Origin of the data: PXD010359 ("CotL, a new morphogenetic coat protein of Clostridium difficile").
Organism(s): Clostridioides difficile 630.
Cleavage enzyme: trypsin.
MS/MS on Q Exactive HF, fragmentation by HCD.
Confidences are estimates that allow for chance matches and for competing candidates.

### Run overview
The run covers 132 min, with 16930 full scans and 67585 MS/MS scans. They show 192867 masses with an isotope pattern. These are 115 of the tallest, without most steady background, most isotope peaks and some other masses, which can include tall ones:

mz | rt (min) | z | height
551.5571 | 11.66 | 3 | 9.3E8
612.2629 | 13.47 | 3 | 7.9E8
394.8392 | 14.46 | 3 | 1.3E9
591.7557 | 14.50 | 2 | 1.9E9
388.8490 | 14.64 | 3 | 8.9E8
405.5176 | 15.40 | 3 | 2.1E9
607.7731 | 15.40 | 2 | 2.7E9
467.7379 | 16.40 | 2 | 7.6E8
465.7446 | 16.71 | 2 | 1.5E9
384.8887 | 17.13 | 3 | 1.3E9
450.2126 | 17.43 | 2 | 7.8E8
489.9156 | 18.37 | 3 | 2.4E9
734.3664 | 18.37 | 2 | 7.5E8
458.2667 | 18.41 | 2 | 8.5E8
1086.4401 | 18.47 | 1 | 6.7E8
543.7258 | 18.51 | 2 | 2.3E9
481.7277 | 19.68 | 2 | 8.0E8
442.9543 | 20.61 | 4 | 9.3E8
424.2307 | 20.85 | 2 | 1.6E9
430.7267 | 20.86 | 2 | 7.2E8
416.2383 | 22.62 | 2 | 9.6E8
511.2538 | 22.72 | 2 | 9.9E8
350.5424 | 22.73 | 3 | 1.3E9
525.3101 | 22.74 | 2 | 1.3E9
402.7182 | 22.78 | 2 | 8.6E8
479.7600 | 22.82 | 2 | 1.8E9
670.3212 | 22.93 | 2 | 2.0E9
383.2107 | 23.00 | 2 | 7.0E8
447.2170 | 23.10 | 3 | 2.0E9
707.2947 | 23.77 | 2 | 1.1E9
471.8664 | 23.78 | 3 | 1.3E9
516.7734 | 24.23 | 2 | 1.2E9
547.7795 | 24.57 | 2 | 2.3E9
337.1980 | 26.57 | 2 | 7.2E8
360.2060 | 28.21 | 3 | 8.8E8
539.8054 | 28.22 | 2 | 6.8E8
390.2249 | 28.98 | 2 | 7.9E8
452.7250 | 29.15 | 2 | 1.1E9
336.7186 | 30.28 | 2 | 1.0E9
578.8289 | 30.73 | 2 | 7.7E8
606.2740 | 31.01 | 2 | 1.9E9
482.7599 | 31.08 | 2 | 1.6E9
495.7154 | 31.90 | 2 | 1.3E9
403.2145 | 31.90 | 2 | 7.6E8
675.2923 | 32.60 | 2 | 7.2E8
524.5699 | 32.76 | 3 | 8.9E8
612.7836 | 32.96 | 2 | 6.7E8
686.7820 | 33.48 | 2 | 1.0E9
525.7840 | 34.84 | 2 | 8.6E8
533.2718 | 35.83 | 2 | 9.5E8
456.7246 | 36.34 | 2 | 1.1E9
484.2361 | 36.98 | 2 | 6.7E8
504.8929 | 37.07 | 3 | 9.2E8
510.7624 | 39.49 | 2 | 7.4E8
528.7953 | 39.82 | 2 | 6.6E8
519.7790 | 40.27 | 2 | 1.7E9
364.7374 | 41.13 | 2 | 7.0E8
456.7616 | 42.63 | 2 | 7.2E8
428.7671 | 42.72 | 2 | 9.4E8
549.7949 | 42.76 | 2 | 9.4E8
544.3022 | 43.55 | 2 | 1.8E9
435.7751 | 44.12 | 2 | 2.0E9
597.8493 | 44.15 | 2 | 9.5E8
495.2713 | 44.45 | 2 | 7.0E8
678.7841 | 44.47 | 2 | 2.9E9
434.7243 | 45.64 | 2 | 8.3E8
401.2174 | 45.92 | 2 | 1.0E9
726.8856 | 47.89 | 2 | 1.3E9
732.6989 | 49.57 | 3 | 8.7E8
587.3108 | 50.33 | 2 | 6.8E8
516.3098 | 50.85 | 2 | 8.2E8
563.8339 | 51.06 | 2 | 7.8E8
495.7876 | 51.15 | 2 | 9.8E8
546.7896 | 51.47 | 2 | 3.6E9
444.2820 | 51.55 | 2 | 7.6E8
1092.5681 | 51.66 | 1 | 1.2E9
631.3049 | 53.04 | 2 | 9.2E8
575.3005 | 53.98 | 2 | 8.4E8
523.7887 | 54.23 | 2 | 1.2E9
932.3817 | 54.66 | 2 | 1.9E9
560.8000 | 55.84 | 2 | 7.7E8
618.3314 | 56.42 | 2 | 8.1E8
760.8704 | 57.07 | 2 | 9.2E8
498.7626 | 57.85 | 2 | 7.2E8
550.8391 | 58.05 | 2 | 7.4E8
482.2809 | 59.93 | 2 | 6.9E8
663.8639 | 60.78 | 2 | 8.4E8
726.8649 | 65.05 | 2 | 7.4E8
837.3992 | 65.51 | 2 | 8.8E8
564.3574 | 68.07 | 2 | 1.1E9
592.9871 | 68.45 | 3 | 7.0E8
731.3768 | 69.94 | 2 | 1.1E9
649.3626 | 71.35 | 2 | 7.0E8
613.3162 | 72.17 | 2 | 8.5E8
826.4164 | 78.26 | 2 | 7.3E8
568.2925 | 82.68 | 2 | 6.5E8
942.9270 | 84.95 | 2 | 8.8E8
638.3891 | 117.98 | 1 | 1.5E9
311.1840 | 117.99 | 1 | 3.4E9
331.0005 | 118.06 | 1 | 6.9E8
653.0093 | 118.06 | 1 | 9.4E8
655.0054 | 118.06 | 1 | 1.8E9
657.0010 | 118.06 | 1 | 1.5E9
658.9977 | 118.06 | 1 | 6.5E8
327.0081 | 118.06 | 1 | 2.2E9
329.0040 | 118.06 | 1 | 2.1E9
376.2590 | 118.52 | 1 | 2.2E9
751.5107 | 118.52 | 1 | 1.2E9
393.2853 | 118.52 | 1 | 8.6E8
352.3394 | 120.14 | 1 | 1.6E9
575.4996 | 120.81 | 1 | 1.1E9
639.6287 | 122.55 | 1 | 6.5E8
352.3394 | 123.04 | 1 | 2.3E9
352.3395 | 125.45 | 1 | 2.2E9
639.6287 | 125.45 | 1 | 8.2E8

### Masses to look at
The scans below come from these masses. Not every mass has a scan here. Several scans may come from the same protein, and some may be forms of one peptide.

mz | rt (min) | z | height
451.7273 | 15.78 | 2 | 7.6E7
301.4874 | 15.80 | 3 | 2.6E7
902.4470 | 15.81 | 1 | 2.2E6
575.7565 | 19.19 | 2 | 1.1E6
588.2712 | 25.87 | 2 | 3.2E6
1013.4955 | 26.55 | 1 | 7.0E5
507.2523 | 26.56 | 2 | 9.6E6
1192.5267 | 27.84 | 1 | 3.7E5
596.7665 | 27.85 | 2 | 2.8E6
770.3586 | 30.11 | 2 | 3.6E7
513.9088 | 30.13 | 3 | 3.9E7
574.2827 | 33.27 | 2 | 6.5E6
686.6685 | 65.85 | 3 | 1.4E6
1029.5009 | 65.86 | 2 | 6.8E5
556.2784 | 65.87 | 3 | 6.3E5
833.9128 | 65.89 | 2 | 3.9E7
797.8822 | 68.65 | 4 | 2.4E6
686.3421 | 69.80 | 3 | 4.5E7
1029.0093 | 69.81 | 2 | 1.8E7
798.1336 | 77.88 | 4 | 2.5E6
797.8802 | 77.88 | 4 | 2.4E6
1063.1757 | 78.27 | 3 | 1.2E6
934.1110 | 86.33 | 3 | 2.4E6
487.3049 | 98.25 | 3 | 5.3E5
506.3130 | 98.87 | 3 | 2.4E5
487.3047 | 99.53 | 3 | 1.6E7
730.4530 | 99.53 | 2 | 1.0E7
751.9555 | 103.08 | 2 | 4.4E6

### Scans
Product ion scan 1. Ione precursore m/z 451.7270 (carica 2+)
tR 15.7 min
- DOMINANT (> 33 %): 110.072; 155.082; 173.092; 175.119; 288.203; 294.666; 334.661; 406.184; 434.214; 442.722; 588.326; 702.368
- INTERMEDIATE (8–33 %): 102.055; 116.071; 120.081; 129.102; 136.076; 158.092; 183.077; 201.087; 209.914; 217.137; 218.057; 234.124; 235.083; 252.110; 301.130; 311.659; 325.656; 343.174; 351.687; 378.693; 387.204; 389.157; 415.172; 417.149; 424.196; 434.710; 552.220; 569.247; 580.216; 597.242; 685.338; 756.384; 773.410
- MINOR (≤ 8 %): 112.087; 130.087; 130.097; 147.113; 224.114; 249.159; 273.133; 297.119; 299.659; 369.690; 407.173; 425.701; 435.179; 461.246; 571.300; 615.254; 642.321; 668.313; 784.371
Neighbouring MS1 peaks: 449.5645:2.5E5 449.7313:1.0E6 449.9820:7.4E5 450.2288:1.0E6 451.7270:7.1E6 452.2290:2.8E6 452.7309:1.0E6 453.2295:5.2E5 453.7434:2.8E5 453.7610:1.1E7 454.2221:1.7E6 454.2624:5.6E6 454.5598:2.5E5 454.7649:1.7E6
Identified fragments: 175.119 y1, 288.203 y2, 588.326 y4, 294.666 y4++, 702.368 y5, 351.687 y5++, 773.410 y6, 387.204 y6++, 201.087 b2, 615.254 b5, 158.092 y1-NH3, 571.300 y4-NH3, 685.338 y5-NH3, 343.174 y5-NH3++, 756.384 y6-NH3, 378.693 y6-NH3++, 183.077 b2-H2O, 297.119 b3-H2O, 597.242 b5-H2O, 102.055 a1, 173.092 a2, 442.722 p-H2O++, 224.114 NH-CO internal, 252.110 NH internal, 273.133 HY-CO internal, 301.130 HY internal, 415.172 NHY internal, 110.072 immonium H, 112.087 immonium R-NH3, 136.076 immonium Y
Peptide candidates:
1. EANHYIR | very strong
Source protein: Spore coat protein CotB (cotB, Q18C29)

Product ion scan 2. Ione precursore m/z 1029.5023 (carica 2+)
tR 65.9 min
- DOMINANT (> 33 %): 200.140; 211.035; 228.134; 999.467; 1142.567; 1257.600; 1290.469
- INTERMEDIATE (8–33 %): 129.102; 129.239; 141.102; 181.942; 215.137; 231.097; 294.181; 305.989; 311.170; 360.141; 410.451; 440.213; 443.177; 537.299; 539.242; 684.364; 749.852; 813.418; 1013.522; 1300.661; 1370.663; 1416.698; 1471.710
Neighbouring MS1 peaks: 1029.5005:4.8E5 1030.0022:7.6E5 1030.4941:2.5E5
Identified fragments: 294.181 y2, 537.299 y4, 684.364 y5, 813.418 y6, 1013.522 y8, 1142.567 y9, 1257.600 y10, 1370.663 y11, 1471.710 y12, 228.134 b2, 129.102 y1-H2O, 311.170 b3-H2O, 440.213 b4-H2O, 200.140 a2, 215.137 IT internal, 231.097 TE internal, 360.141 TEE internal
Peptide candidates:
1. NITEETLN[Deamidated]ETVEFKDFK | very strong
Source protein: Spore coat protein CotB (cotB, Q18C29)

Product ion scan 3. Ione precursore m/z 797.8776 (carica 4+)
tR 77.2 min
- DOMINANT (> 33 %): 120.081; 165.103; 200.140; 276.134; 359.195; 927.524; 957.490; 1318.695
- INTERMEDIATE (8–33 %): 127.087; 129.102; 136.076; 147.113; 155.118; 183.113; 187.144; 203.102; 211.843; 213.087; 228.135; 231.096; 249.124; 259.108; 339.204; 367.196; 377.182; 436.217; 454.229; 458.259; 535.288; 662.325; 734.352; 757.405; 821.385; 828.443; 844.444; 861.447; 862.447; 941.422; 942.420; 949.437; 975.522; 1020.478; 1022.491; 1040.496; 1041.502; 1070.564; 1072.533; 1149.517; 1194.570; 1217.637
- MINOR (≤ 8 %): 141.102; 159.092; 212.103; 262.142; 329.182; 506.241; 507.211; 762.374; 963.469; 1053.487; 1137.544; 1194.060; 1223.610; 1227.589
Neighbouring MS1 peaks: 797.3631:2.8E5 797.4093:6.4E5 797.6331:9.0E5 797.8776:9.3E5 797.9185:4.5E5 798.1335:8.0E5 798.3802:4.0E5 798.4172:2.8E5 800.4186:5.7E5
Identified fragments: 147.113 y1, 734.352 y6, 821.385 y7, 949.437 y9, 1020.478 y10, 1149.517 y11, 1072.533 y19++, 1194.570 y21++, 228.135 b2, 329.182 b3, 129.102 y1-H2O, 963.469 y17-H2O++, 1227.589 b11-H2O, 200.140 a2, 120.081 immonium F
Peptide candidates:
1. NITEETLN[Deamidated]ETVEFKDFKEAGASGIEQC[Carbamidomethyl]K | weak
2. NITEETLNETVEFKDFKEAGASGIEQC[Carbamidomethyl]K as its M+1 isotope | very weak
Source protein: Spore coat protein CotB (cotB, Q18C29)

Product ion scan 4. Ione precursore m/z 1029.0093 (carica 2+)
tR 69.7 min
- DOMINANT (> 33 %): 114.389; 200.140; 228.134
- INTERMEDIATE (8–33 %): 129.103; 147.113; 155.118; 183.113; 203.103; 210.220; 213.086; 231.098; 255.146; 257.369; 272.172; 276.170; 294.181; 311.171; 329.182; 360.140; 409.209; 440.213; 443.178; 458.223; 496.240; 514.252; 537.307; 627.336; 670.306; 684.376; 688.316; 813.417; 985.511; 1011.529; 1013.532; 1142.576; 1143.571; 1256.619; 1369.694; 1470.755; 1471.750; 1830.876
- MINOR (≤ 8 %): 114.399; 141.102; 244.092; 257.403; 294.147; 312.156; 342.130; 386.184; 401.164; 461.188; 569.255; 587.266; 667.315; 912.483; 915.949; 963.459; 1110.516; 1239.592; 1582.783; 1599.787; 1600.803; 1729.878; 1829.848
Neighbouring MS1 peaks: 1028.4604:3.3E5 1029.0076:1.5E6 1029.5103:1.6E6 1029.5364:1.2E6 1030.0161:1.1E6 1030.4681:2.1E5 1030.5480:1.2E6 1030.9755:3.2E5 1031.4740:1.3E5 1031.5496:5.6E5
Compared with scan 2, the neutral mass is about 0.99 Da lighter. Shared peaks include that scan's b2, y2, y4, y5, y6, y8 and y9. Moved by the same mass: scan 2's y10 to 1256.619, y11 to 1369.694, y12 to 1470.755.
Identified fragments: 147.113 y1, 294.181 y2, 409.209 y3, 537.307 y4, 684.376 y5, 813.417 y6, 912.483 y7, 1013.532 y8, 1142.576 y9, 1256.619 y10, 1369.694 y11, 1470.755 y12, 1599.787 y13, 228.134 b2, 329.182 b3, 458.223 b4, 587.266 b5, 688.316 b6, 129.103 y1-H2O, 276.170 y2-H2O, 1239.592 y10-NH3, 1582.783 y13-NH3, 311.171 b3-H2O, 312.156 b3-NH3, 440.213 b4-H2O, 569.255 b5-H2O, 670.306 b6-H2O, 200.140 a2, 203.103 TE-CO internal, 213.086 TE-H2O internal, 231.098 TE internal, 244.092 NE internal, 342.130 TEE-H2O internal, 360.140 TEE internal, 461.188 TEET internal, 1143.571 y9 isotope, 1471.750 y12 isotope
Peptide candidates:
1. NITEETLNETVEFKDFK | very strong
Source protein: Spore coat protein CotB (cotB, Q18C29)

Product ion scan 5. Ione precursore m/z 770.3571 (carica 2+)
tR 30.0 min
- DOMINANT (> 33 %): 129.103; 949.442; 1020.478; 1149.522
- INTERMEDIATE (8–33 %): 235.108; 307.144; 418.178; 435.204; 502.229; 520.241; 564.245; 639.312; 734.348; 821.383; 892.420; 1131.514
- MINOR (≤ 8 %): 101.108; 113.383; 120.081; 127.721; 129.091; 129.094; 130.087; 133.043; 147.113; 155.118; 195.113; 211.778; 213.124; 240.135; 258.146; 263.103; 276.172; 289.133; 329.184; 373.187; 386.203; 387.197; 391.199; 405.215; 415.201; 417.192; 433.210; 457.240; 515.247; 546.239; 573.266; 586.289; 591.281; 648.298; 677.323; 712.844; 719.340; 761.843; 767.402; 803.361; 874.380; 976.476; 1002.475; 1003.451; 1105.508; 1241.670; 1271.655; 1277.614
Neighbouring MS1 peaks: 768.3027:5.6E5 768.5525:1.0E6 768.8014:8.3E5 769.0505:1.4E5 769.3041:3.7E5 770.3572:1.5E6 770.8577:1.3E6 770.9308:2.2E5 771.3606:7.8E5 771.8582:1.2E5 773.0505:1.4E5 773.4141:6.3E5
Identified fragments: 147.113 y1, 307.144 y2, 435.204 y3, 564.245 y4, 677.323 y5, 734.348 y6, 821.383 y7, 892.420 y8, 949.442 y9, 1020.478 y10, 1149.522 y11, 1277.614 y12, 639.312 y12++, 712.844 y13++, 263.103 b2, 391.199 b3, 520.241 b4, 591.281 b5, 648.298 b6, 719.340 b7, 976.476 b10, 1105.508 b11, 129.103 y1-H2O, 130.087 y1-NH3, 289.133 y2-H2O, 417.192 y3-H2O, 418.178 y3-NH3, 546.239 y4-H2O, 1002.475 y10-H2O, 1003.451 y10-NH3, 1131.514 y11-H2O, 373.187 b3-H2O, 502.229 b4-H2O, 573.266 b5-H2O, 235.108 a2, 761.843 p-NH3++, 240.135 KE-H2O internal, 258.146 KE internal, 276.172 FK internal, 329.184 KEA internal, 386.203 KEAG internal, 405.215 FKE internal, 101.108 immonium K, 120.081 immonium F, 133.043 immonium C(cam)
Peptide candidates:
1. DFKEAGASGIEQC[Carbamidomethyl]K | very strong
Source protein: Spore coat protein CotB (cotB, Q18C29)

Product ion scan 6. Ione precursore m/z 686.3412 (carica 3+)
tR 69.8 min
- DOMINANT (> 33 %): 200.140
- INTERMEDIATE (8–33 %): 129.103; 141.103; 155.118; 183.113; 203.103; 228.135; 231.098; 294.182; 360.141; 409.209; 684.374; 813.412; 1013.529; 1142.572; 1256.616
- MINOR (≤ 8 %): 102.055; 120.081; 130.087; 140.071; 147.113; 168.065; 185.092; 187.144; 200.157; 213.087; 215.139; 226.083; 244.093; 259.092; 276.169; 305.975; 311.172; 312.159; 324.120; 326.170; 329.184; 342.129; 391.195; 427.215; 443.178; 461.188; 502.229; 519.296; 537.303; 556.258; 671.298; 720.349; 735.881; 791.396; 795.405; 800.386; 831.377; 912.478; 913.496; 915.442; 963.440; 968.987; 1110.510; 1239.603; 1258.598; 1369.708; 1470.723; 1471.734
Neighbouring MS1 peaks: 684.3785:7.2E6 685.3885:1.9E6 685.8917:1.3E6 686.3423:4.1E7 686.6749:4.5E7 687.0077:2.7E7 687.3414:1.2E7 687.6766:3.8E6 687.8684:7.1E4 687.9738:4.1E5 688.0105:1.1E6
Same neutral mass as scan 4, at another charge and at about the same time. Recurring here: that scan's y4, y5, y6, y7, y8, y9, y10 and y11.
Identified fragments: 147.113 y1, 294.182 y2, 409.209 y3, 537.303 y4, 684.374 y5, 813.412 y6, 912.478 y7, 1013.529 y8, 1142.572 y9, 1256.616 y10, 1369.708 y11, 735.881 y12++, 228.135 b2, 329.184 b3, 915.442 b8, 129.103 y1-H2O, 130.087 y1-NH3, 276.169 y2-H2O, 391.195 y3-H2O, 519.296 y4-H2O, 795.405 y6-H2O, 1239.603 y10-NH3, 791.396 y13-H2O++, 311.172 b3-H2O, 312.159 b3-NH3, 200.140 a2, 187.144 IT-CO internal, 203.103 TE-CO internal, 213.087 TE-H2O internal, 215.139 IT internal, 226.083 NE-H2O internal, 231.098 TE internal, 244.093 NE internal, 259.092 EE internal, 342.129 TEE-H2O internal, 360.141 TEE internal, 461.188 TEET internal, 102.055 immonium E, 120.081 immonium F
Peptide candidates:
1. NITEETLNETVEFKDFK | very strong
Source protein: Spore coat protein CotB (cotB, Q18C29)

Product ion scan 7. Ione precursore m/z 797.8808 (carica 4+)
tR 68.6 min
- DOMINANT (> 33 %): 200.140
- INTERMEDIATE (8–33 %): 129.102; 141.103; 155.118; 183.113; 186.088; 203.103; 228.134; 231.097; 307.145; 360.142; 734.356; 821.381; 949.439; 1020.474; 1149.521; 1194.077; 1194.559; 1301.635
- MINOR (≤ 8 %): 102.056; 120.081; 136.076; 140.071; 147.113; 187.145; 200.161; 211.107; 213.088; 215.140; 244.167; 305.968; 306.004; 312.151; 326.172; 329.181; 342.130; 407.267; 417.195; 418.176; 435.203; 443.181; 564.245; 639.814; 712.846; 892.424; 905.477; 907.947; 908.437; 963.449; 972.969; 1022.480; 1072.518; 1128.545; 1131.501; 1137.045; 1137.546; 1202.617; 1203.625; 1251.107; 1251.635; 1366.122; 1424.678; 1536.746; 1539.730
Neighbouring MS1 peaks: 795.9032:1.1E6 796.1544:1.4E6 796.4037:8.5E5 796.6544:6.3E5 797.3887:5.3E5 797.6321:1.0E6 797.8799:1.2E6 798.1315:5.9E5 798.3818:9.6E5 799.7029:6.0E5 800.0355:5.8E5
Against scan 4, this peptide measures about 1131.49 Da heavier. The peaks in common include that scan's b2, b3 and y1.
Identified fragments: 147.113 y1, 307.145 y2, 435.203 y3, 564.245 y4, 734.356 y6, 821.381 y7, 892.424 y8, 949.439 y9, 1020.474 y10, 1149.521 y11, 1424.678 y13, 712.846 y13++, 1539.730 y14, 907.947 y16++, 1072.518 y19++, 1137.045 y20++, 1194.559 y21++, 1251.107 y22++, 1301.635 y23++, 1366.122 y24++, 228.134 b2, 329.181 b3, 129.102 y1-H2O, 417.195 y3-H2O, 418.176 y3-NH3, 1131.501 y11-H2O, 963.449 y17-H2O++, 1128.545 y20-NH3++, 211.107 b2-NH3, 312.151 b3-NH3, 200.140 a2, 187.145 IT-CO internal, 203.103 TE-CO internal, 213.088 TE-H2O internal, 215.140 IT internal, 231.097 TE internal, 342.130 TEE-H2O internal, 360.142 TEE internal, 102.056 immonium E, 120.081 immonium F, 1137.546 y20++ isotope
Peptide candidates:
1. NITEETLN[Deamidated]ETVEFKDFKEAGASGIEQC[Carbamidomethyl]K | strong
Source protein: Spore coat protein CotB (cotB, Q18C29)

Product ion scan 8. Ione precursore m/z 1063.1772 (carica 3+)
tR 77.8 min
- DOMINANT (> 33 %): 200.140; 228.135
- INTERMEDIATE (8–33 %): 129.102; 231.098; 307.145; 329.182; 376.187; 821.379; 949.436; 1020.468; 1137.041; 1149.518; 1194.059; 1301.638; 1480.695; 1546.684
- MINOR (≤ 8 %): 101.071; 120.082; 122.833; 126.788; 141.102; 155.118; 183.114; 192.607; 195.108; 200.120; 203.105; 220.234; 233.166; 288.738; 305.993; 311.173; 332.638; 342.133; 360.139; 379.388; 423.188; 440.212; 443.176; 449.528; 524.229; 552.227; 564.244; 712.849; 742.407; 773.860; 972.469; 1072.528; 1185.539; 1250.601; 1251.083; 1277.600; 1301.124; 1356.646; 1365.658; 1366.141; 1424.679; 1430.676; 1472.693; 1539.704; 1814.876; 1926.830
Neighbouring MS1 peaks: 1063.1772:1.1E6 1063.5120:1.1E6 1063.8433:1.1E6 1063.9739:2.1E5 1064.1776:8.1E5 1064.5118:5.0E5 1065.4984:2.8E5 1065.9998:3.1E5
Compared with scan 7, this peptide measures about 0.98 Da lighter. Recurring here: scan 7's y9, y10, y11, y13, y13++, y14, y19++ and y20++. Shifted by that mass, divided by the ion's charge: that scan's y21++ to 1194.059, y22++ to 1250.601, y23++ to 1301.124, y24++ to 1365.658.
Identified fragments: 307.145 y2, 564.244 y4, 821.379 y7, 949.436 y9, 1020.468 y10, 1149.518 y11, 1277.600 y12, 1424.679 y13, 712.849 y13++, 1539.704 y14, 1814.876 y16, 972.469 y17++, 1072.528 y19++, 1137.041 y20++, 1194.059 y21++, 1250.601 y22++, 1301.124 y23++, 1365.658 y24++, 1480.695 y26++, 228.135 b2, 329.182 b3, 129.102 y1-H2O, 1185.539 y21-NH3++, 1356.646 y24-H2O++, 311.173 b3-H2O, 440.212 b4-H2O, 200.140 a2, 231.098 TE internal, 360.139 TEE internal, 376.187 VEF internal, 101.071 immonium Q, 120.082 immonium F
Peptide candidates:
1. NITEETLNETVEFKDFKEAGASGIEQC[Carbamidomethyl]K | very strong
Source protein: Spore coat protein CotB (cotB, Q18C29)

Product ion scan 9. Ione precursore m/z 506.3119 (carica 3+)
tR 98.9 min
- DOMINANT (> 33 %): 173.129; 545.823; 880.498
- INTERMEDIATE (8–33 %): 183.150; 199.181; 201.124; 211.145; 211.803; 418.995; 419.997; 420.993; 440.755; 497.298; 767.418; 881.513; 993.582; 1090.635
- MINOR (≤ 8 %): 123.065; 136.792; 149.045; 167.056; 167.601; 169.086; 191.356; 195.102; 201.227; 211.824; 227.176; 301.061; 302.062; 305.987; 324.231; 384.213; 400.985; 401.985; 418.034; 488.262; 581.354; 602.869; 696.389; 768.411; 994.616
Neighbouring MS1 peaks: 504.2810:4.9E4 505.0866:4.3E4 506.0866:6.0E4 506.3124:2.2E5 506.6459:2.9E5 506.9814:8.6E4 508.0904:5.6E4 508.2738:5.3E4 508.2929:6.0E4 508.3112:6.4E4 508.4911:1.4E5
Identified fragments: 581.354 y4, 767.418 y6, 384.213 y6++, 880.498 y7, 440.755 y7++, 993.582 y8, 497.298 y8++, 1090.635 y9, 545.823 y9++, 201.124 b2, 173.129 a2, 183.150 LP-CO internal, 199.181 II-CO internal, 211.145 LP internal, 227.176 II internal, 324.231 ILP internal
Peptide candidates:
1. SIILPLLADH[Carbamidomethyl]VLR | moderate
Source protein: Spore coat protein CotB (cotB, Q18C29), if the peptide is right

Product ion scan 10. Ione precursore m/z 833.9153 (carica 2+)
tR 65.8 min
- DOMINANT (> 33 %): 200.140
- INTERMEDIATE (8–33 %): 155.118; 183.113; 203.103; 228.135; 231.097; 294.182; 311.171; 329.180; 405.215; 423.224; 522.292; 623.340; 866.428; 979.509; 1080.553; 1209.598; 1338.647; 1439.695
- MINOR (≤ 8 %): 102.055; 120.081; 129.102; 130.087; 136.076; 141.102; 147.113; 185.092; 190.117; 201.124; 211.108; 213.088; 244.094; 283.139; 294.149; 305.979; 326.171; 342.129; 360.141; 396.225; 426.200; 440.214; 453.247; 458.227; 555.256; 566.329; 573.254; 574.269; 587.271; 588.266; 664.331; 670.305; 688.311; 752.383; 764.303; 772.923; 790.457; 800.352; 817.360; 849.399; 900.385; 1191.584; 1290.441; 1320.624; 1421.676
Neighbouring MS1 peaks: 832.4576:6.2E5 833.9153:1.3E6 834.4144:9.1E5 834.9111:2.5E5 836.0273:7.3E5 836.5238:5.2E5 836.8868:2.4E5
Against scan 6, this peptide measures about 390.19 Da lighter. The peaks in common include that scan's b2, b3, y1 and y2. Shifted by that mass: that scan's y6 to 423.224 (y3 here), y7 to 522.292 (y4 here), y8 to 623.340 (y5 here), y9 to 752.383 (y6 here), y10 to 866.428 (y7 here).
Identified fragments: 147.113 y1, 294.182 y2, 423.224 y3, 522.292 y4, 623.340 y5, 752.383 y6, 866.428 y7, 979.509 y8, 1080.553 y9, 1209.598 y10, 1338.647 y11, 1439.695 y12, 228.135 b2, 329.180 b3, 458.227 b4, 587.271 b5, 688.311 b6, 129.102 y1-H2O, 130.087 y1-NH3, 405.215 y3-H2O, 849.399 y7-NH3, 1191.584 y10-H2O, 1320.624 y11-H2O, 1421.676 y12-H2O, 211.108 b2-NH3, 311.171 b3-H2O, 440.214 b4-H2O, 670.305 b6-H2O, 200.140 a2, 183.113 TV-H2O internal, 201.124 TV internal, 203.103 TE-CO internal, 213.088 TE-H2O internal, 231.097 TE internal, 244.094 NE internal, 342.129 TEE-H2O internal, 360.141 TEE internal, 102.055 immonium E, 120.081 immonium F
Peptide candidates:
1. NITEETLNETVEFK | very strong
Source protein: Spore coat protein CotB (cotB, Q18C29)

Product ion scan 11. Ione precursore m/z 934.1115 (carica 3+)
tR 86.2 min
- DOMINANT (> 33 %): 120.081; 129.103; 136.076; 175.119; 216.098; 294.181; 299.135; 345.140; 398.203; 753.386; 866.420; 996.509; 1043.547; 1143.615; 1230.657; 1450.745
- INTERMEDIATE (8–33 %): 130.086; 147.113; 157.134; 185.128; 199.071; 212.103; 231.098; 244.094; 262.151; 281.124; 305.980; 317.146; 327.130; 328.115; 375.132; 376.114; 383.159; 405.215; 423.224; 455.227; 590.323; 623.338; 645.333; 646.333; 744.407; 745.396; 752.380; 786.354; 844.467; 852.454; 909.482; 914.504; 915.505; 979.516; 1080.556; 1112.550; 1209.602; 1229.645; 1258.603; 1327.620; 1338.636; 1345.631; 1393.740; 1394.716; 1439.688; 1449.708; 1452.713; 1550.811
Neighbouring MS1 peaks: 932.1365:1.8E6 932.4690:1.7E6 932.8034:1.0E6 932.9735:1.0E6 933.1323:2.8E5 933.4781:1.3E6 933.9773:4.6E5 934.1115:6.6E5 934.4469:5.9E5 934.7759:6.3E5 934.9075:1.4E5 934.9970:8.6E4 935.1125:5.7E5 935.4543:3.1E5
Relative to scan 10, the neutral mass is about 1133.50 Da heavier. Shared peaks include that scan's y5, y6, y7, y8, y9, y10, y11 and y12.
Identified fragments: 147.113 y1, 294.181 y2, 423.224 y3, 623.338 y5, 752.380 y6, 866.420 y7, 979.516 y8, 1080.556 y9, 1209.602 y10, 1338.636 y11, 1439.688 y12, 1112.550 y19++, 216.098 b2, 345.140 b3, 1327.620 b23++, 129.103 y1-H2O, 130.086 y1-NH3, 405.215 y3-H2O, 199.071 b2-NH3, 327.130 b3-H2O, 328.115 b3-NH3, 317.146 a3, 375.132 NEM internal, 120.081 immonium F
Peptide candidates:
1. TNEMTDSNIKNITEETLNETVEFK | very strong
Source protein: Spore coat protein CotB (cotB, Q18C29)

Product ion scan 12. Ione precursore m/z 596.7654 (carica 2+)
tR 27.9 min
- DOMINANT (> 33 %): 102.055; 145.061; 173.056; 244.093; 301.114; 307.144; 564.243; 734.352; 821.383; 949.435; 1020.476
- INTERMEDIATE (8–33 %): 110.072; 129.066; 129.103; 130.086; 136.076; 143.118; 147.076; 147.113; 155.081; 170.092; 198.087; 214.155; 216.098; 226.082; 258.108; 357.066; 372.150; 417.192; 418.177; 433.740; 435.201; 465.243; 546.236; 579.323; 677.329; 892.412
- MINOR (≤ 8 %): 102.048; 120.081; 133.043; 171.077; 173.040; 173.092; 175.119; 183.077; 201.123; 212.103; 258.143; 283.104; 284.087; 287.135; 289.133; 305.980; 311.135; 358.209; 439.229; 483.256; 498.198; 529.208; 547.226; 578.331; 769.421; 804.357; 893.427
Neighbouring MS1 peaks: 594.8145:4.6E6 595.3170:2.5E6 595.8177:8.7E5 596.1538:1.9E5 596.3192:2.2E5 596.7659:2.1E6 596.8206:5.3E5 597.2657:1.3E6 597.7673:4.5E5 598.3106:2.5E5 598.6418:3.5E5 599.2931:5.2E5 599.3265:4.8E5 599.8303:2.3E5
Against scan 5, the neutral mass is about 347.18 Da lighter. The peaks in common include that scan's y3, y4, y5, y6, y7, y8, y9 and y10. Shifted by that mass: that scan's b4 to 173.056 (b1 here), b5 to 244.093 (b2 here), b6 to 301.114 (b3 here), b7 to 372.150 (b4 here).
Identified fragments: 147.113 y1, 307.144 y2, 435.201 y3, 564.243 y4, 677.329 y5, 734.352 y6, 821.383 y7, 892.412 y8, 949.435 y9, 1020.476 y10, 173.056 b1, 244.093 b2, 301.114 b3, 372.150 b4, 129.103 y1-H2O, 130.086 y1-NH3, 289.133 y2-H2O, 417.192 y3-H2O, 418.177 y3-NH3, 546.236 y4-H2O, 547.226 y4-NH3, 804.357 y7-NH3, 226.082 b2-H2O, 283.104 b3-H2O, 498.198 b6-H2O, 145.061 a1, 216.098 a2, 129.066 AG internal, 258.108 EQ internal, 258.143 SGI internal, 287.135 AGAS internal, 102.055 immonium E, 133.043 immonium C(cam)
Peptide candidates:
1. [Carbamyl]-EAGASGIEQC[Carbamidomethyl]K | strong
Source protein: Spore coat protein CotB (cotB, Q18C29)

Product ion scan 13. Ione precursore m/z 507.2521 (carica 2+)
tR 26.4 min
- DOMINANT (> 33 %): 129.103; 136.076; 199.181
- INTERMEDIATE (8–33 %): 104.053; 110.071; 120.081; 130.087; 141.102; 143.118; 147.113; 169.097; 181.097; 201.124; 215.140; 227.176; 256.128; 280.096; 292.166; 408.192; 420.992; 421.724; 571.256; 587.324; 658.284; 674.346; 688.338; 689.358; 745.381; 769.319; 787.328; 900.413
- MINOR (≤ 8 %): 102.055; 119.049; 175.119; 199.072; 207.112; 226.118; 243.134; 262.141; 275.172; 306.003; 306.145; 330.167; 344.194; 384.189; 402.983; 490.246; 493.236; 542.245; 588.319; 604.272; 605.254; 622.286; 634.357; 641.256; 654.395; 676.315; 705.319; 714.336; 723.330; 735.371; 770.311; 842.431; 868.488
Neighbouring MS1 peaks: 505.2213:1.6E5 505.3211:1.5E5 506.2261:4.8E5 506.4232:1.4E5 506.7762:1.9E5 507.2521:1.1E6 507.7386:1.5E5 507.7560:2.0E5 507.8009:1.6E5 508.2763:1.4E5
Identified fragments: 280.096 y2, 408.192 y3, 571.256 y4, 658.284 y5, 787.328 y6, 900.413 y7, 227.176 b2, 344.194 y3-CH4SO, 641.256 y5-NH3, 723.330 y6-CH4SO, 769.319 y6-H2O, 770.311 y6-NH3, 199.181 a2, 330.167 LES internal, 102.055 immonium E, 104.053 immonium M, 136.076 immonium Y
Peptide candidates:
1. ILESYKNM[Oxidation] | very strong
Source protein: Spore coat protein CotB (cotB, Q18C29)

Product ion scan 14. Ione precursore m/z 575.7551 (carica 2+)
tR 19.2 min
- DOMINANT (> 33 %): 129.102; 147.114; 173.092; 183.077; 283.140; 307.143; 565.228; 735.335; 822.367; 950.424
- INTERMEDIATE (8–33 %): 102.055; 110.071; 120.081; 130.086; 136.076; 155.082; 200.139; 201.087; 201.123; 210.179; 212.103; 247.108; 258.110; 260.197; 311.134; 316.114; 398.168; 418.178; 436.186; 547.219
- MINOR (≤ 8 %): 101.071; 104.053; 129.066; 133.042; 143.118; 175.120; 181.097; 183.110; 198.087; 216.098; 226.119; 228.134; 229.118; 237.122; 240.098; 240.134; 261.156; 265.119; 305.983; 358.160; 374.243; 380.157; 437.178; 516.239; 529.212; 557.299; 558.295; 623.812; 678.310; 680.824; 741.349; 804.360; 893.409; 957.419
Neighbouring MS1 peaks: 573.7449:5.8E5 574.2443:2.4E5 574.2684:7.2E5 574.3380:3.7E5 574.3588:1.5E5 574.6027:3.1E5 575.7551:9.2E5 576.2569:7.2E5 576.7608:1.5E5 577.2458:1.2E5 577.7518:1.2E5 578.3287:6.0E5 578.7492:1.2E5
Identified fragments: 147.114 y1, 307.143 y2, 436.186 y3, 565.228 y4, 678.310 y5, 735.335 y6, 822.367 y7, 893.409 y8, 950.424 y9, 201.087 b2, 258.110 b3, 129.102 y1-H2O, 130.086 y1-NH3, 418.178 y3-H2O, 547.219 y4-H2O, 804.360 y7-H2O, 183.077 b2-H2O, 240.098 b3-H2O, 311.134 b4-H2O, 398.168 b5-H2O, 102.055 a1, 173.092 a2, 101.071 AG-CO internal, 129.066 AG internal, 198.087 GAS-H2O internal, 216.098 GAS internal, 133.042 immonium C(cam)
Peptide candidates:
1. EAGASGIEQ[Deamidated]C[Carbamidomethyl]K | very strong
Source protein: Spore coat protein CotB (cotB, Q18C29)

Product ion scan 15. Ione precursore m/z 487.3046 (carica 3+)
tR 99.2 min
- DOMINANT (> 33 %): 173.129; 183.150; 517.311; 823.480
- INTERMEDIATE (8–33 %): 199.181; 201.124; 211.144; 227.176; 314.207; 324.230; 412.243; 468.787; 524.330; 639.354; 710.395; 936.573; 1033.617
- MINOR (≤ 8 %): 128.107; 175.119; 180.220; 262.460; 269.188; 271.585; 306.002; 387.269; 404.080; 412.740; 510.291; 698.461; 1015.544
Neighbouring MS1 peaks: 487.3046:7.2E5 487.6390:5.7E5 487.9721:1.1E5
Identified fragments: 175.119 y1, 387.269 y3, 524.330 y4, 639.354 y5, 710.395 y6, 823.480 y7, 412.243 y7++, 468.787 y8++, 1033.617 y9, 517.311 y9++, 201.124 b2, 314.207 b3, 936.573 b9, 173.129 a2, 183.150 LP-CO internal, 199.181 II-CO internal, 211.144 LP internal, 227.176 II internal, 324.230 ILP internal, 510.291 PLLAD internal
Peptide candidates:
1. SIILPLLADHVLR | very strong
Source protein: Spore coat protein CotB (cotB, Q18C29)

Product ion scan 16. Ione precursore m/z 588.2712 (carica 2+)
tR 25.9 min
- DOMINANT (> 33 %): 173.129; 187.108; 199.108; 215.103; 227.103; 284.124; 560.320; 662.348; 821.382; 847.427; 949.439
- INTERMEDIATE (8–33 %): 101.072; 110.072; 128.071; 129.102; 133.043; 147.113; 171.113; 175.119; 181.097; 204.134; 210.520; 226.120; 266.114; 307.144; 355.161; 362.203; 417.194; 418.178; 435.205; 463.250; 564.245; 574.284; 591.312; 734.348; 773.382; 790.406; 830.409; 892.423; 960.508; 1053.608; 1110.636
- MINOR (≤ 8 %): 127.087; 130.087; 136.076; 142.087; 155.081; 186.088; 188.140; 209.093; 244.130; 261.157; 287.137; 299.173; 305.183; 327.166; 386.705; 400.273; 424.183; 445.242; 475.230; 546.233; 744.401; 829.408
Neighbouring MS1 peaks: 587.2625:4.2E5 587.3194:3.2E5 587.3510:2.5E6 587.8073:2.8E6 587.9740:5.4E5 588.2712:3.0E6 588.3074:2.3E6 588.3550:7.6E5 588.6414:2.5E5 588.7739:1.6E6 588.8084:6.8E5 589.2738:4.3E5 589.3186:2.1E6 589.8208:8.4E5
Against scan 12, this peptide measures about 16.99 Da lighter. The peaks in common include scan 12's y1, y2, y3, y4, y6, y7, y8 and y9. Moved by the same mass: that scan's b2 to 227.103, b3 to 284.124, b4 to 355.161.
Identified fragments: 147.113 y1, 307.144 y2, 435.205 y3, 564.245 y4, 734.348 y6, 821.382 y7, 892.423 y8, 949.439 y9, 475.230 y9++, 227.103 b2, 284.124 b3, 355.161 b4, 129.102 y1-H2O, 130.087 y1-NH3, 417.194 y3-H2O, 418.178 y3-NH3, 546.233 y4-H2O, 209.093 b2-H2O, 266.114 b3-H2O, 424.183 b5-H2O, 128.071 a1, 199.108 a2, 327.166 a4, 287.137 AGAS internal, 101.072 immonium Q, 133.043 immonium C(cam)
Peptide candidates:
1. [Delta:H(2)C(2)]-EAGASGIEQC[Carbamidomethyl]K | strong
Source protein: Spore coat protein CotB (cotB, Q18C29)

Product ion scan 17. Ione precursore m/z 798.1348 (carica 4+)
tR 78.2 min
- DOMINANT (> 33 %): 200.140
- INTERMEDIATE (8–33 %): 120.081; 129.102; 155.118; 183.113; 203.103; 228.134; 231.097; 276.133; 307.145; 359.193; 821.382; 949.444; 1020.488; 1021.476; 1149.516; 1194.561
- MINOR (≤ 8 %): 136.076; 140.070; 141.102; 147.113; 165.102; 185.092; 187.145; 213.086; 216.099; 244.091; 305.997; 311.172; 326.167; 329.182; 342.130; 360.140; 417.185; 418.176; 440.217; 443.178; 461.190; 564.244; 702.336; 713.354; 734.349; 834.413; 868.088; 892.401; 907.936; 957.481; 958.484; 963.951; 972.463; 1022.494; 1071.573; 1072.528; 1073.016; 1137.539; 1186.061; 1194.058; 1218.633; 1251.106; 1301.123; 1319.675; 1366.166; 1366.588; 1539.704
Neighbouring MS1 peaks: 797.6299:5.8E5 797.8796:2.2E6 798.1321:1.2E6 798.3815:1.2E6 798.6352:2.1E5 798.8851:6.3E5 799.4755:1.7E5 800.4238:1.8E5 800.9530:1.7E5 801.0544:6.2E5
Identified fragments: 147.113 y1, 307.145 y2, 564.244 y4, 734.349 y6, 821.382 y7, 949.444 y9, 1020.488 y10, 1149.516 y11, 1539.704 y14, 834.413 y15++, 907.936 y16++, 972.463 y17++, 1072.528 y19++, 1194.058 y21++, 1301.123 y23++, 228.134 b2, 329.182 b3, 129.102 y1-H2O, 418.176 y3-NH3, 963.951 y17-NH3++, 311.172 b3-H2O, 440.217 b4-H2O, 200.140 a2, 203.103 TE-CO internal, 213.086 TE-H2O internal, 216.099 GAS internal, 231.097 TE internal, 244.091 NE internal, 342.130 TEE-H2O internal, 360.140 TEE internal, 461.190 TEET internal, 120.081 immonium F, 1194.561 y21++ isotope
Peptide candidates:
1. NITEETLNETVEFKDFKEAGASGIEQC[Carbamidomethyl]K as its M+2 isotope | very strong
Source protein: Spore coat protein CotB (cotB, Q18C29)

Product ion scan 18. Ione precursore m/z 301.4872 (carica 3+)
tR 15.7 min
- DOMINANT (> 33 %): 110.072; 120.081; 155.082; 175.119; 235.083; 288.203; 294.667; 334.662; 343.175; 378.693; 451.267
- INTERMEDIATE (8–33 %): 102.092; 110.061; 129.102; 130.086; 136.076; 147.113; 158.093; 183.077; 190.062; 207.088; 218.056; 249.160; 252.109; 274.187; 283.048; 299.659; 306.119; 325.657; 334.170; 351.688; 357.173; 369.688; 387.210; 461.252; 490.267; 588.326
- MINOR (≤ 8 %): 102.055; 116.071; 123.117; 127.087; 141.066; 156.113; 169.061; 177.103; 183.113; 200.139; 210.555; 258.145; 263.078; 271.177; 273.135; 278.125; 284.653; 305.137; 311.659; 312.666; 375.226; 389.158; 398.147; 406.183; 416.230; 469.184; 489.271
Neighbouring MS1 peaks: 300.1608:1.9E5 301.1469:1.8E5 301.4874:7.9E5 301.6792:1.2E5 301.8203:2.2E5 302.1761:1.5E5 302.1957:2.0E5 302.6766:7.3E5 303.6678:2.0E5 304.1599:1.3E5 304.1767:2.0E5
Same neutral mass as scan 1, in a different charge state and at about the same time. The peaks in common include that scan's y1, y2, y4, y4++, y5++ and y6++.
Identified fragments: 175.119 y1, 288.203 y2, 451.267 y3, 588.326 y4, 294.667 y4++, 351.688 y5++, 387.210 y6++, 158.093 y1-NH3, 271.177 y2-NH3, 343.175 y5-NH3++, 378.693 y6-NH3++, 183.077 b2-H2O, 102.055 a1, 252.109 NH internal, 110.072 immonium H, 136.076 immonium Y
Peptide candidates:
1. EANHYIR | very strong
Source protein: Spore coat protein CotB (cotB, Q18C29)

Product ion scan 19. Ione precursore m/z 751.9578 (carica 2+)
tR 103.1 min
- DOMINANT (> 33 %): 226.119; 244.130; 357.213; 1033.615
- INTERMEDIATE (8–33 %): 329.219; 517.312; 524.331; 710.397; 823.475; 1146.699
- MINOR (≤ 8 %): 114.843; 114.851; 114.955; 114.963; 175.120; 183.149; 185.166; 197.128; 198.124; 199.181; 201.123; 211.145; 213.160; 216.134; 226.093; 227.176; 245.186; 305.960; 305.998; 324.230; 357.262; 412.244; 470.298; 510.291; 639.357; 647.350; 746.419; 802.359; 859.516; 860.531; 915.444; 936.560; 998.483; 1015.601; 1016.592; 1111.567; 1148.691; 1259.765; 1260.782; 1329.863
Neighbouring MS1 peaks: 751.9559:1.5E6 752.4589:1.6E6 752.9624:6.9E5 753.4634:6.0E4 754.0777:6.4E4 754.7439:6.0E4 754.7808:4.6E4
Compared with scan 15, this peptide measures about 43.01 Da heavier. The peaks in common include scan 15's y1, y4, y5, y6, y7, y7++, y9 and y9++. Moved by the same mass: that scan's b2 to 244.130, b3 to 357.213.
Identified fragments: 175.120 y1, 524.331 y4, 639.357 y5, 710.397 y6, 823.475 y7, 412.244 y7++, 936.560 y8, 1033.615 y9, 517.312 y9++, 1146.699 y10, 244.130 b2, 357.213 b3, 470.298 b4, 1015.601 y9-H2O, 1016.592 y9-NH3, 226.119 b2-H2O, 216.134 a2, 329.219 a3, 183.149 LP-CO internal, 185.166 VL-CO internal, 199.181 II-CO internal, 211.145 LP internal, 213.160 VL internal, 227.176 II internal, 324.230 ILP internal, 510.291 PLLAD internal, 647.350 PLLADH internal
Peptide candidates:
1. [Carbamyl]-SIILPLLADHVLR | strong
Source protein: Spore coat protein CotB (cotB, Q18C29)

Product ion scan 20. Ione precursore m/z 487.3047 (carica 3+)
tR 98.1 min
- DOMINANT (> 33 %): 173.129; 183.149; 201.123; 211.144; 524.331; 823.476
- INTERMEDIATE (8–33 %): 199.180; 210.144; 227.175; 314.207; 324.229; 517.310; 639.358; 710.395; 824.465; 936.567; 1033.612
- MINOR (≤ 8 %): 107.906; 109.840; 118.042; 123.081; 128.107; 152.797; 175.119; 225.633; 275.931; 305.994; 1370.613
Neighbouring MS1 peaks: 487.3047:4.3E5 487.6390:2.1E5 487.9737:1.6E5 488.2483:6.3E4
The same precursor as scan 15. Shared peaks include scan 15's b9, y1, y4, y5, y6, y7, y9 and y9++.
Identified fragments: 175.119 y1, 524.331 y4, 639.358 y5, 710.395 y6, 823.476 y7, 1033.612 y9, 517.310 y9++, 201.123 b2, 314.207 b3, 936.567 b9, 173.129 a2, 183.149 LP-CO internal, 199.180 II-CO internal, 211.144 LP internal, 227.175 II internal, 324.229 ILP internal
Peptide candidates:
1. SIILPLLADHVLR | very strong
Source protein: Spore coat protein CotB (cotB, Q18C29)

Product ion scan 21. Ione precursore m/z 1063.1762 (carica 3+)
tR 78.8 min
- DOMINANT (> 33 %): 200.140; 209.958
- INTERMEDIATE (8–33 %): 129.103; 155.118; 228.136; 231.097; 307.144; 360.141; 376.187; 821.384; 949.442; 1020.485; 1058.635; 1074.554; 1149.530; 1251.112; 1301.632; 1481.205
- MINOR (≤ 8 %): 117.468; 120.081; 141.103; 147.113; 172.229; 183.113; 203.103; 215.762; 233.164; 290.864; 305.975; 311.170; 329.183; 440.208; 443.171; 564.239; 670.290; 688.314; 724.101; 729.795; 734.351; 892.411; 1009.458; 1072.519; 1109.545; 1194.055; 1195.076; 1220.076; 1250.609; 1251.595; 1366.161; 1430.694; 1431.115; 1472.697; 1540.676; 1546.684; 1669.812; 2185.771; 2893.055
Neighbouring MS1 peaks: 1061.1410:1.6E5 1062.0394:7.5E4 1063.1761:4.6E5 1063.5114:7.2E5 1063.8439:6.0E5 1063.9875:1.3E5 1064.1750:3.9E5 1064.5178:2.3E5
Same precursor as scan 8. Recurring here: scan 8's y4, y7, y9, y10, y11, y19++, y21++ and y22++.
Identified fragments: 147.113 y1, 307.144 y2, 564.239 y4, 734.351 y6, 821.384 y7, 892.411 y8, 949.442 y9, 1020.485 y10, 1149.530 y11, 1072.519 y19++, 1194.055 y21++, 1250.609 y22++, 228.136 b2, 329.183 b3, 688.314 b6, 129.103 y1-H2O, 311.170 b3-H2O, 440.208 b4-H2O, 200.140 a2, 203.103 TE-CO internal, 231.097 TE internal, 360.141 TEE internal, 376.187 VEF internal, 120.081 immonium F, 1251.112 y22++ isotope
Peptide candidates:
1. NITEETLNETVEFKDFKEAGASGIEQC[Carbamidomethyl]K | very strong
Source protein: Spore coat protein CotB (cotB, Q18C29)

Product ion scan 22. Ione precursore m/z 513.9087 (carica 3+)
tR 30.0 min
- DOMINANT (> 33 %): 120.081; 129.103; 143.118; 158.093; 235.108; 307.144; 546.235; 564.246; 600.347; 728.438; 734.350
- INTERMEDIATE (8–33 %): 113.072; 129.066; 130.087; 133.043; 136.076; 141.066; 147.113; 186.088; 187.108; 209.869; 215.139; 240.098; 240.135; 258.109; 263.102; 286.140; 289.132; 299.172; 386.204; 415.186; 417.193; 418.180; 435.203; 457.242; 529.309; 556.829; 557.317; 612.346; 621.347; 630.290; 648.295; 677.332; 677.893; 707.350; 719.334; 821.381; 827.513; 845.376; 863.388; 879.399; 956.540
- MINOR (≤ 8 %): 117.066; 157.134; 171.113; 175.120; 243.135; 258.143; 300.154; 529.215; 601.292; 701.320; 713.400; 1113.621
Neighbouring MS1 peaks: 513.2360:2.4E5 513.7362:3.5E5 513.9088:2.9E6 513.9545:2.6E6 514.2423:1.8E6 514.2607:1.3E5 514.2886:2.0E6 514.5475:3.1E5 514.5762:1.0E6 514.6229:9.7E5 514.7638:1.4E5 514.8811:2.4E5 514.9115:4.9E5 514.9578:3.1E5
The same neutral mass as scan 5, in a different charge state and at about the same time. Recurring here: that scan's b7, y1, y2, y3, y4, y5, y6 and y7.
Identified fragments: 147.113 y1, 307.144 y2, 435.203 y3, 564.246 y4, 677.332 y5, 734.350 y6, 821.381 y7, 263.102 b2, 648.295 b6, 719.334 b7, 863.388 b9, 129.103 y1-H2O, 130.087 y1-NH3, 289.132 y2-H2O, 417.193 y3-H2O, 418.180 y3-NH3, 546.235 y4-H2O, 630.290 b6-H2O, 701.320 b7-H2O, 845.376 b9-H2O, 235.108 a2, 129.066 AG internal, 143.118 GI-CO internal, 171.113 GI internal, 215.139 IE-CO internal, 240.098 EQ-H2O internal, 240.135 KE-H2O internal, 243.135 IE internal, 258.109 EQ internal, 258.143 KE internal, 300.154 GIE internal, 386.204 KEAG internal, 120.081 immonium F, 133.043 immonium C(cam)
Peptide candidates:
1. DFKEAGASGIEQC[Carbamidomethyl]K | very strong
Source protein: Spore coat protein CotB (cotB, Q18C29)
Further peaks fit a co-eluting peptide: NAIEGVEVKAPERK (3+, m/z 513.95): 186.088 b2, 299.172 b3, 529.309 y4, 600.347 y5, 728.438 y6, 827.513 y7

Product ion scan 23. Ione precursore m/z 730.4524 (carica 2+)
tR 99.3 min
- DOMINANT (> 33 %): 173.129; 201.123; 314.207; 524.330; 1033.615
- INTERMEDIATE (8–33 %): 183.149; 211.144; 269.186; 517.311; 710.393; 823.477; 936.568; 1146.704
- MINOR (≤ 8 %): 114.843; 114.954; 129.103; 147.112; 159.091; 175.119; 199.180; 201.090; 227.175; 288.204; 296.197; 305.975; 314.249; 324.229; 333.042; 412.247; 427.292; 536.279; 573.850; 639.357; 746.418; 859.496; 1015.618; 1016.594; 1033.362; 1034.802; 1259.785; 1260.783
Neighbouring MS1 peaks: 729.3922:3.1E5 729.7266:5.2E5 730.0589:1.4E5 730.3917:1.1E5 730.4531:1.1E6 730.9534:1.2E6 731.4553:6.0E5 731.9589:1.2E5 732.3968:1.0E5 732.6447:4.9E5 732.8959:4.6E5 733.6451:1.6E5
The same neutral mass as scan 15, in a different charge state and at about the same time. The peaks in common include scan 15's y1, y4, y5, y6, y7, y7++, y9 and y9++.
Identified fragments: 175.119 y1, 288.204 y2, 524.330 y4, 639.357 y5, 710.393 y6, 823.477 y7, 412.247 y7++, 1033.615 y9, 517.311 y9++, 1146.704 y10, 573.850 y10++, 1259.785 y11, 201.123 b2, 314.207 b3, 427.292 b4, 936.568 b9, 1016.594 y9-NH3, 296.197 b3-H2O, 173.129 a2, 183.149 LP-CO internal, 199.180 II-CO internal, 211.144 LP internal, 227.175 II internal, 324.229 ILP internal
Peptide candidates:
1. SIILPLLADHVLR | very strong
Source protein: Spore coat protein CotB (cotB, Q18C29)

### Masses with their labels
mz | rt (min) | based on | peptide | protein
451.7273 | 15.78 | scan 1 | EANHYIR | cotB
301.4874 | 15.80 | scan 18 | EANHYIR | cotB
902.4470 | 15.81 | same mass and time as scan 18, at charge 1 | EANHYIR | cotB
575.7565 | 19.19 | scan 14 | EAGASGIEQ[Deamidated]C[Carbamidomethyl]K | cotB
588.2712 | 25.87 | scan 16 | [Delta:H(2)C(2)]-EAGASGIEQC[Carbamidomethyl]K | cotB
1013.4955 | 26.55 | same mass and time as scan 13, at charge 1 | ILESYKNM[Oxidation] | cotB
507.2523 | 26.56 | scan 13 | ILESYKNM[Oxidation] | cotB
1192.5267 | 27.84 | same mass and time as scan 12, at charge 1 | [Carbamyl]-EAGASGIEQC[Carbamidomethyl]K | cotB
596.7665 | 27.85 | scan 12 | [Carbamyl]-EAGASGIEQC[Carbamidomethyl]K | cotB
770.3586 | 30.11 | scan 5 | DFKEAGASGIEQC[Carbamidomethyl]K | cotB
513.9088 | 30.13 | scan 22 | DFKEAGASGIEQC[Carbamidomethyl]K | cotB
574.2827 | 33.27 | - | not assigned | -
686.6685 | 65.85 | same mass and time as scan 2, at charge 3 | NITEETLN[Deamidated]ETVEFKDFK | cotB
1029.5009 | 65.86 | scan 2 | NITEETLN[Deamidated]ETVEFKDFK | cotB
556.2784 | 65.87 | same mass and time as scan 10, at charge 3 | NITEETLNETVEFK | cotB
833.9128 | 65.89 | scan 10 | NITEETLNETVEFK | cotB
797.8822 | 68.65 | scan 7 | NITEETLN[Deamidated]ETVEFKDFKEAGASGIEQC[Carbamidomethyl]K | cotB
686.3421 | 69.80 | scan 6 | NITEETLNETVEFKDFK | cotB
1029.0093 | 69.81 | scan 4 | NITEETLNETVEFKDFK | cotB
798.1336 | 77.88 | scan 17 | NITEETLNETVEFKDFKEAGASGIEQC[Carbamidomethyl]K as its M+2 isotope | cotB
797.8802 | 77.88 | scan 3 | NITEETLN[Deamidated]ETVEFKDFKEAGASGIEQC[Carbamidomethyl]K (uncertain) | cotB
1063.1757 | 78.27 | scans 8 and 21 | NITEETLNETVEFKDFKEAGASGIEQC[Carbamidomethyl]K | cotB
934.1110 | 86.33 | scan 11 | TNEMTDSNIKNITEETLNETVEFK | cotB
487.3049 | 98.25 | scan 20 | SIILPLLADHVLR | cotB
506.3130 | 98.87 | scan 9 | SIILPLLADH[Carbamidomethyl]VLR (uncertain) | cotB, if the peptide is right
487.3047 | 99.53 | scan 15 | SIILPLLADHVLR | cotB
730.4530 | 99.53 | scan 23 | SIILPLLADHVLR | cotB
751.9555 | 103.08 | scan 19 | [Carbamyl]-SIILPLLADHVLR | cotB

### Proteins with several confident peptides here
- Scans 1, 2, 3, 4, 5, 6, 7, 8, 10, 11, 12, 13, 14, 15, 16, 17, 18, 19, 20, 21, 22 and 23: 9 peptides of Spore coat protein CotB (cotB, Q18C29). These scans cover residues 237-274 and 277-304 of its 304 residues. Scan 9 may belong here too.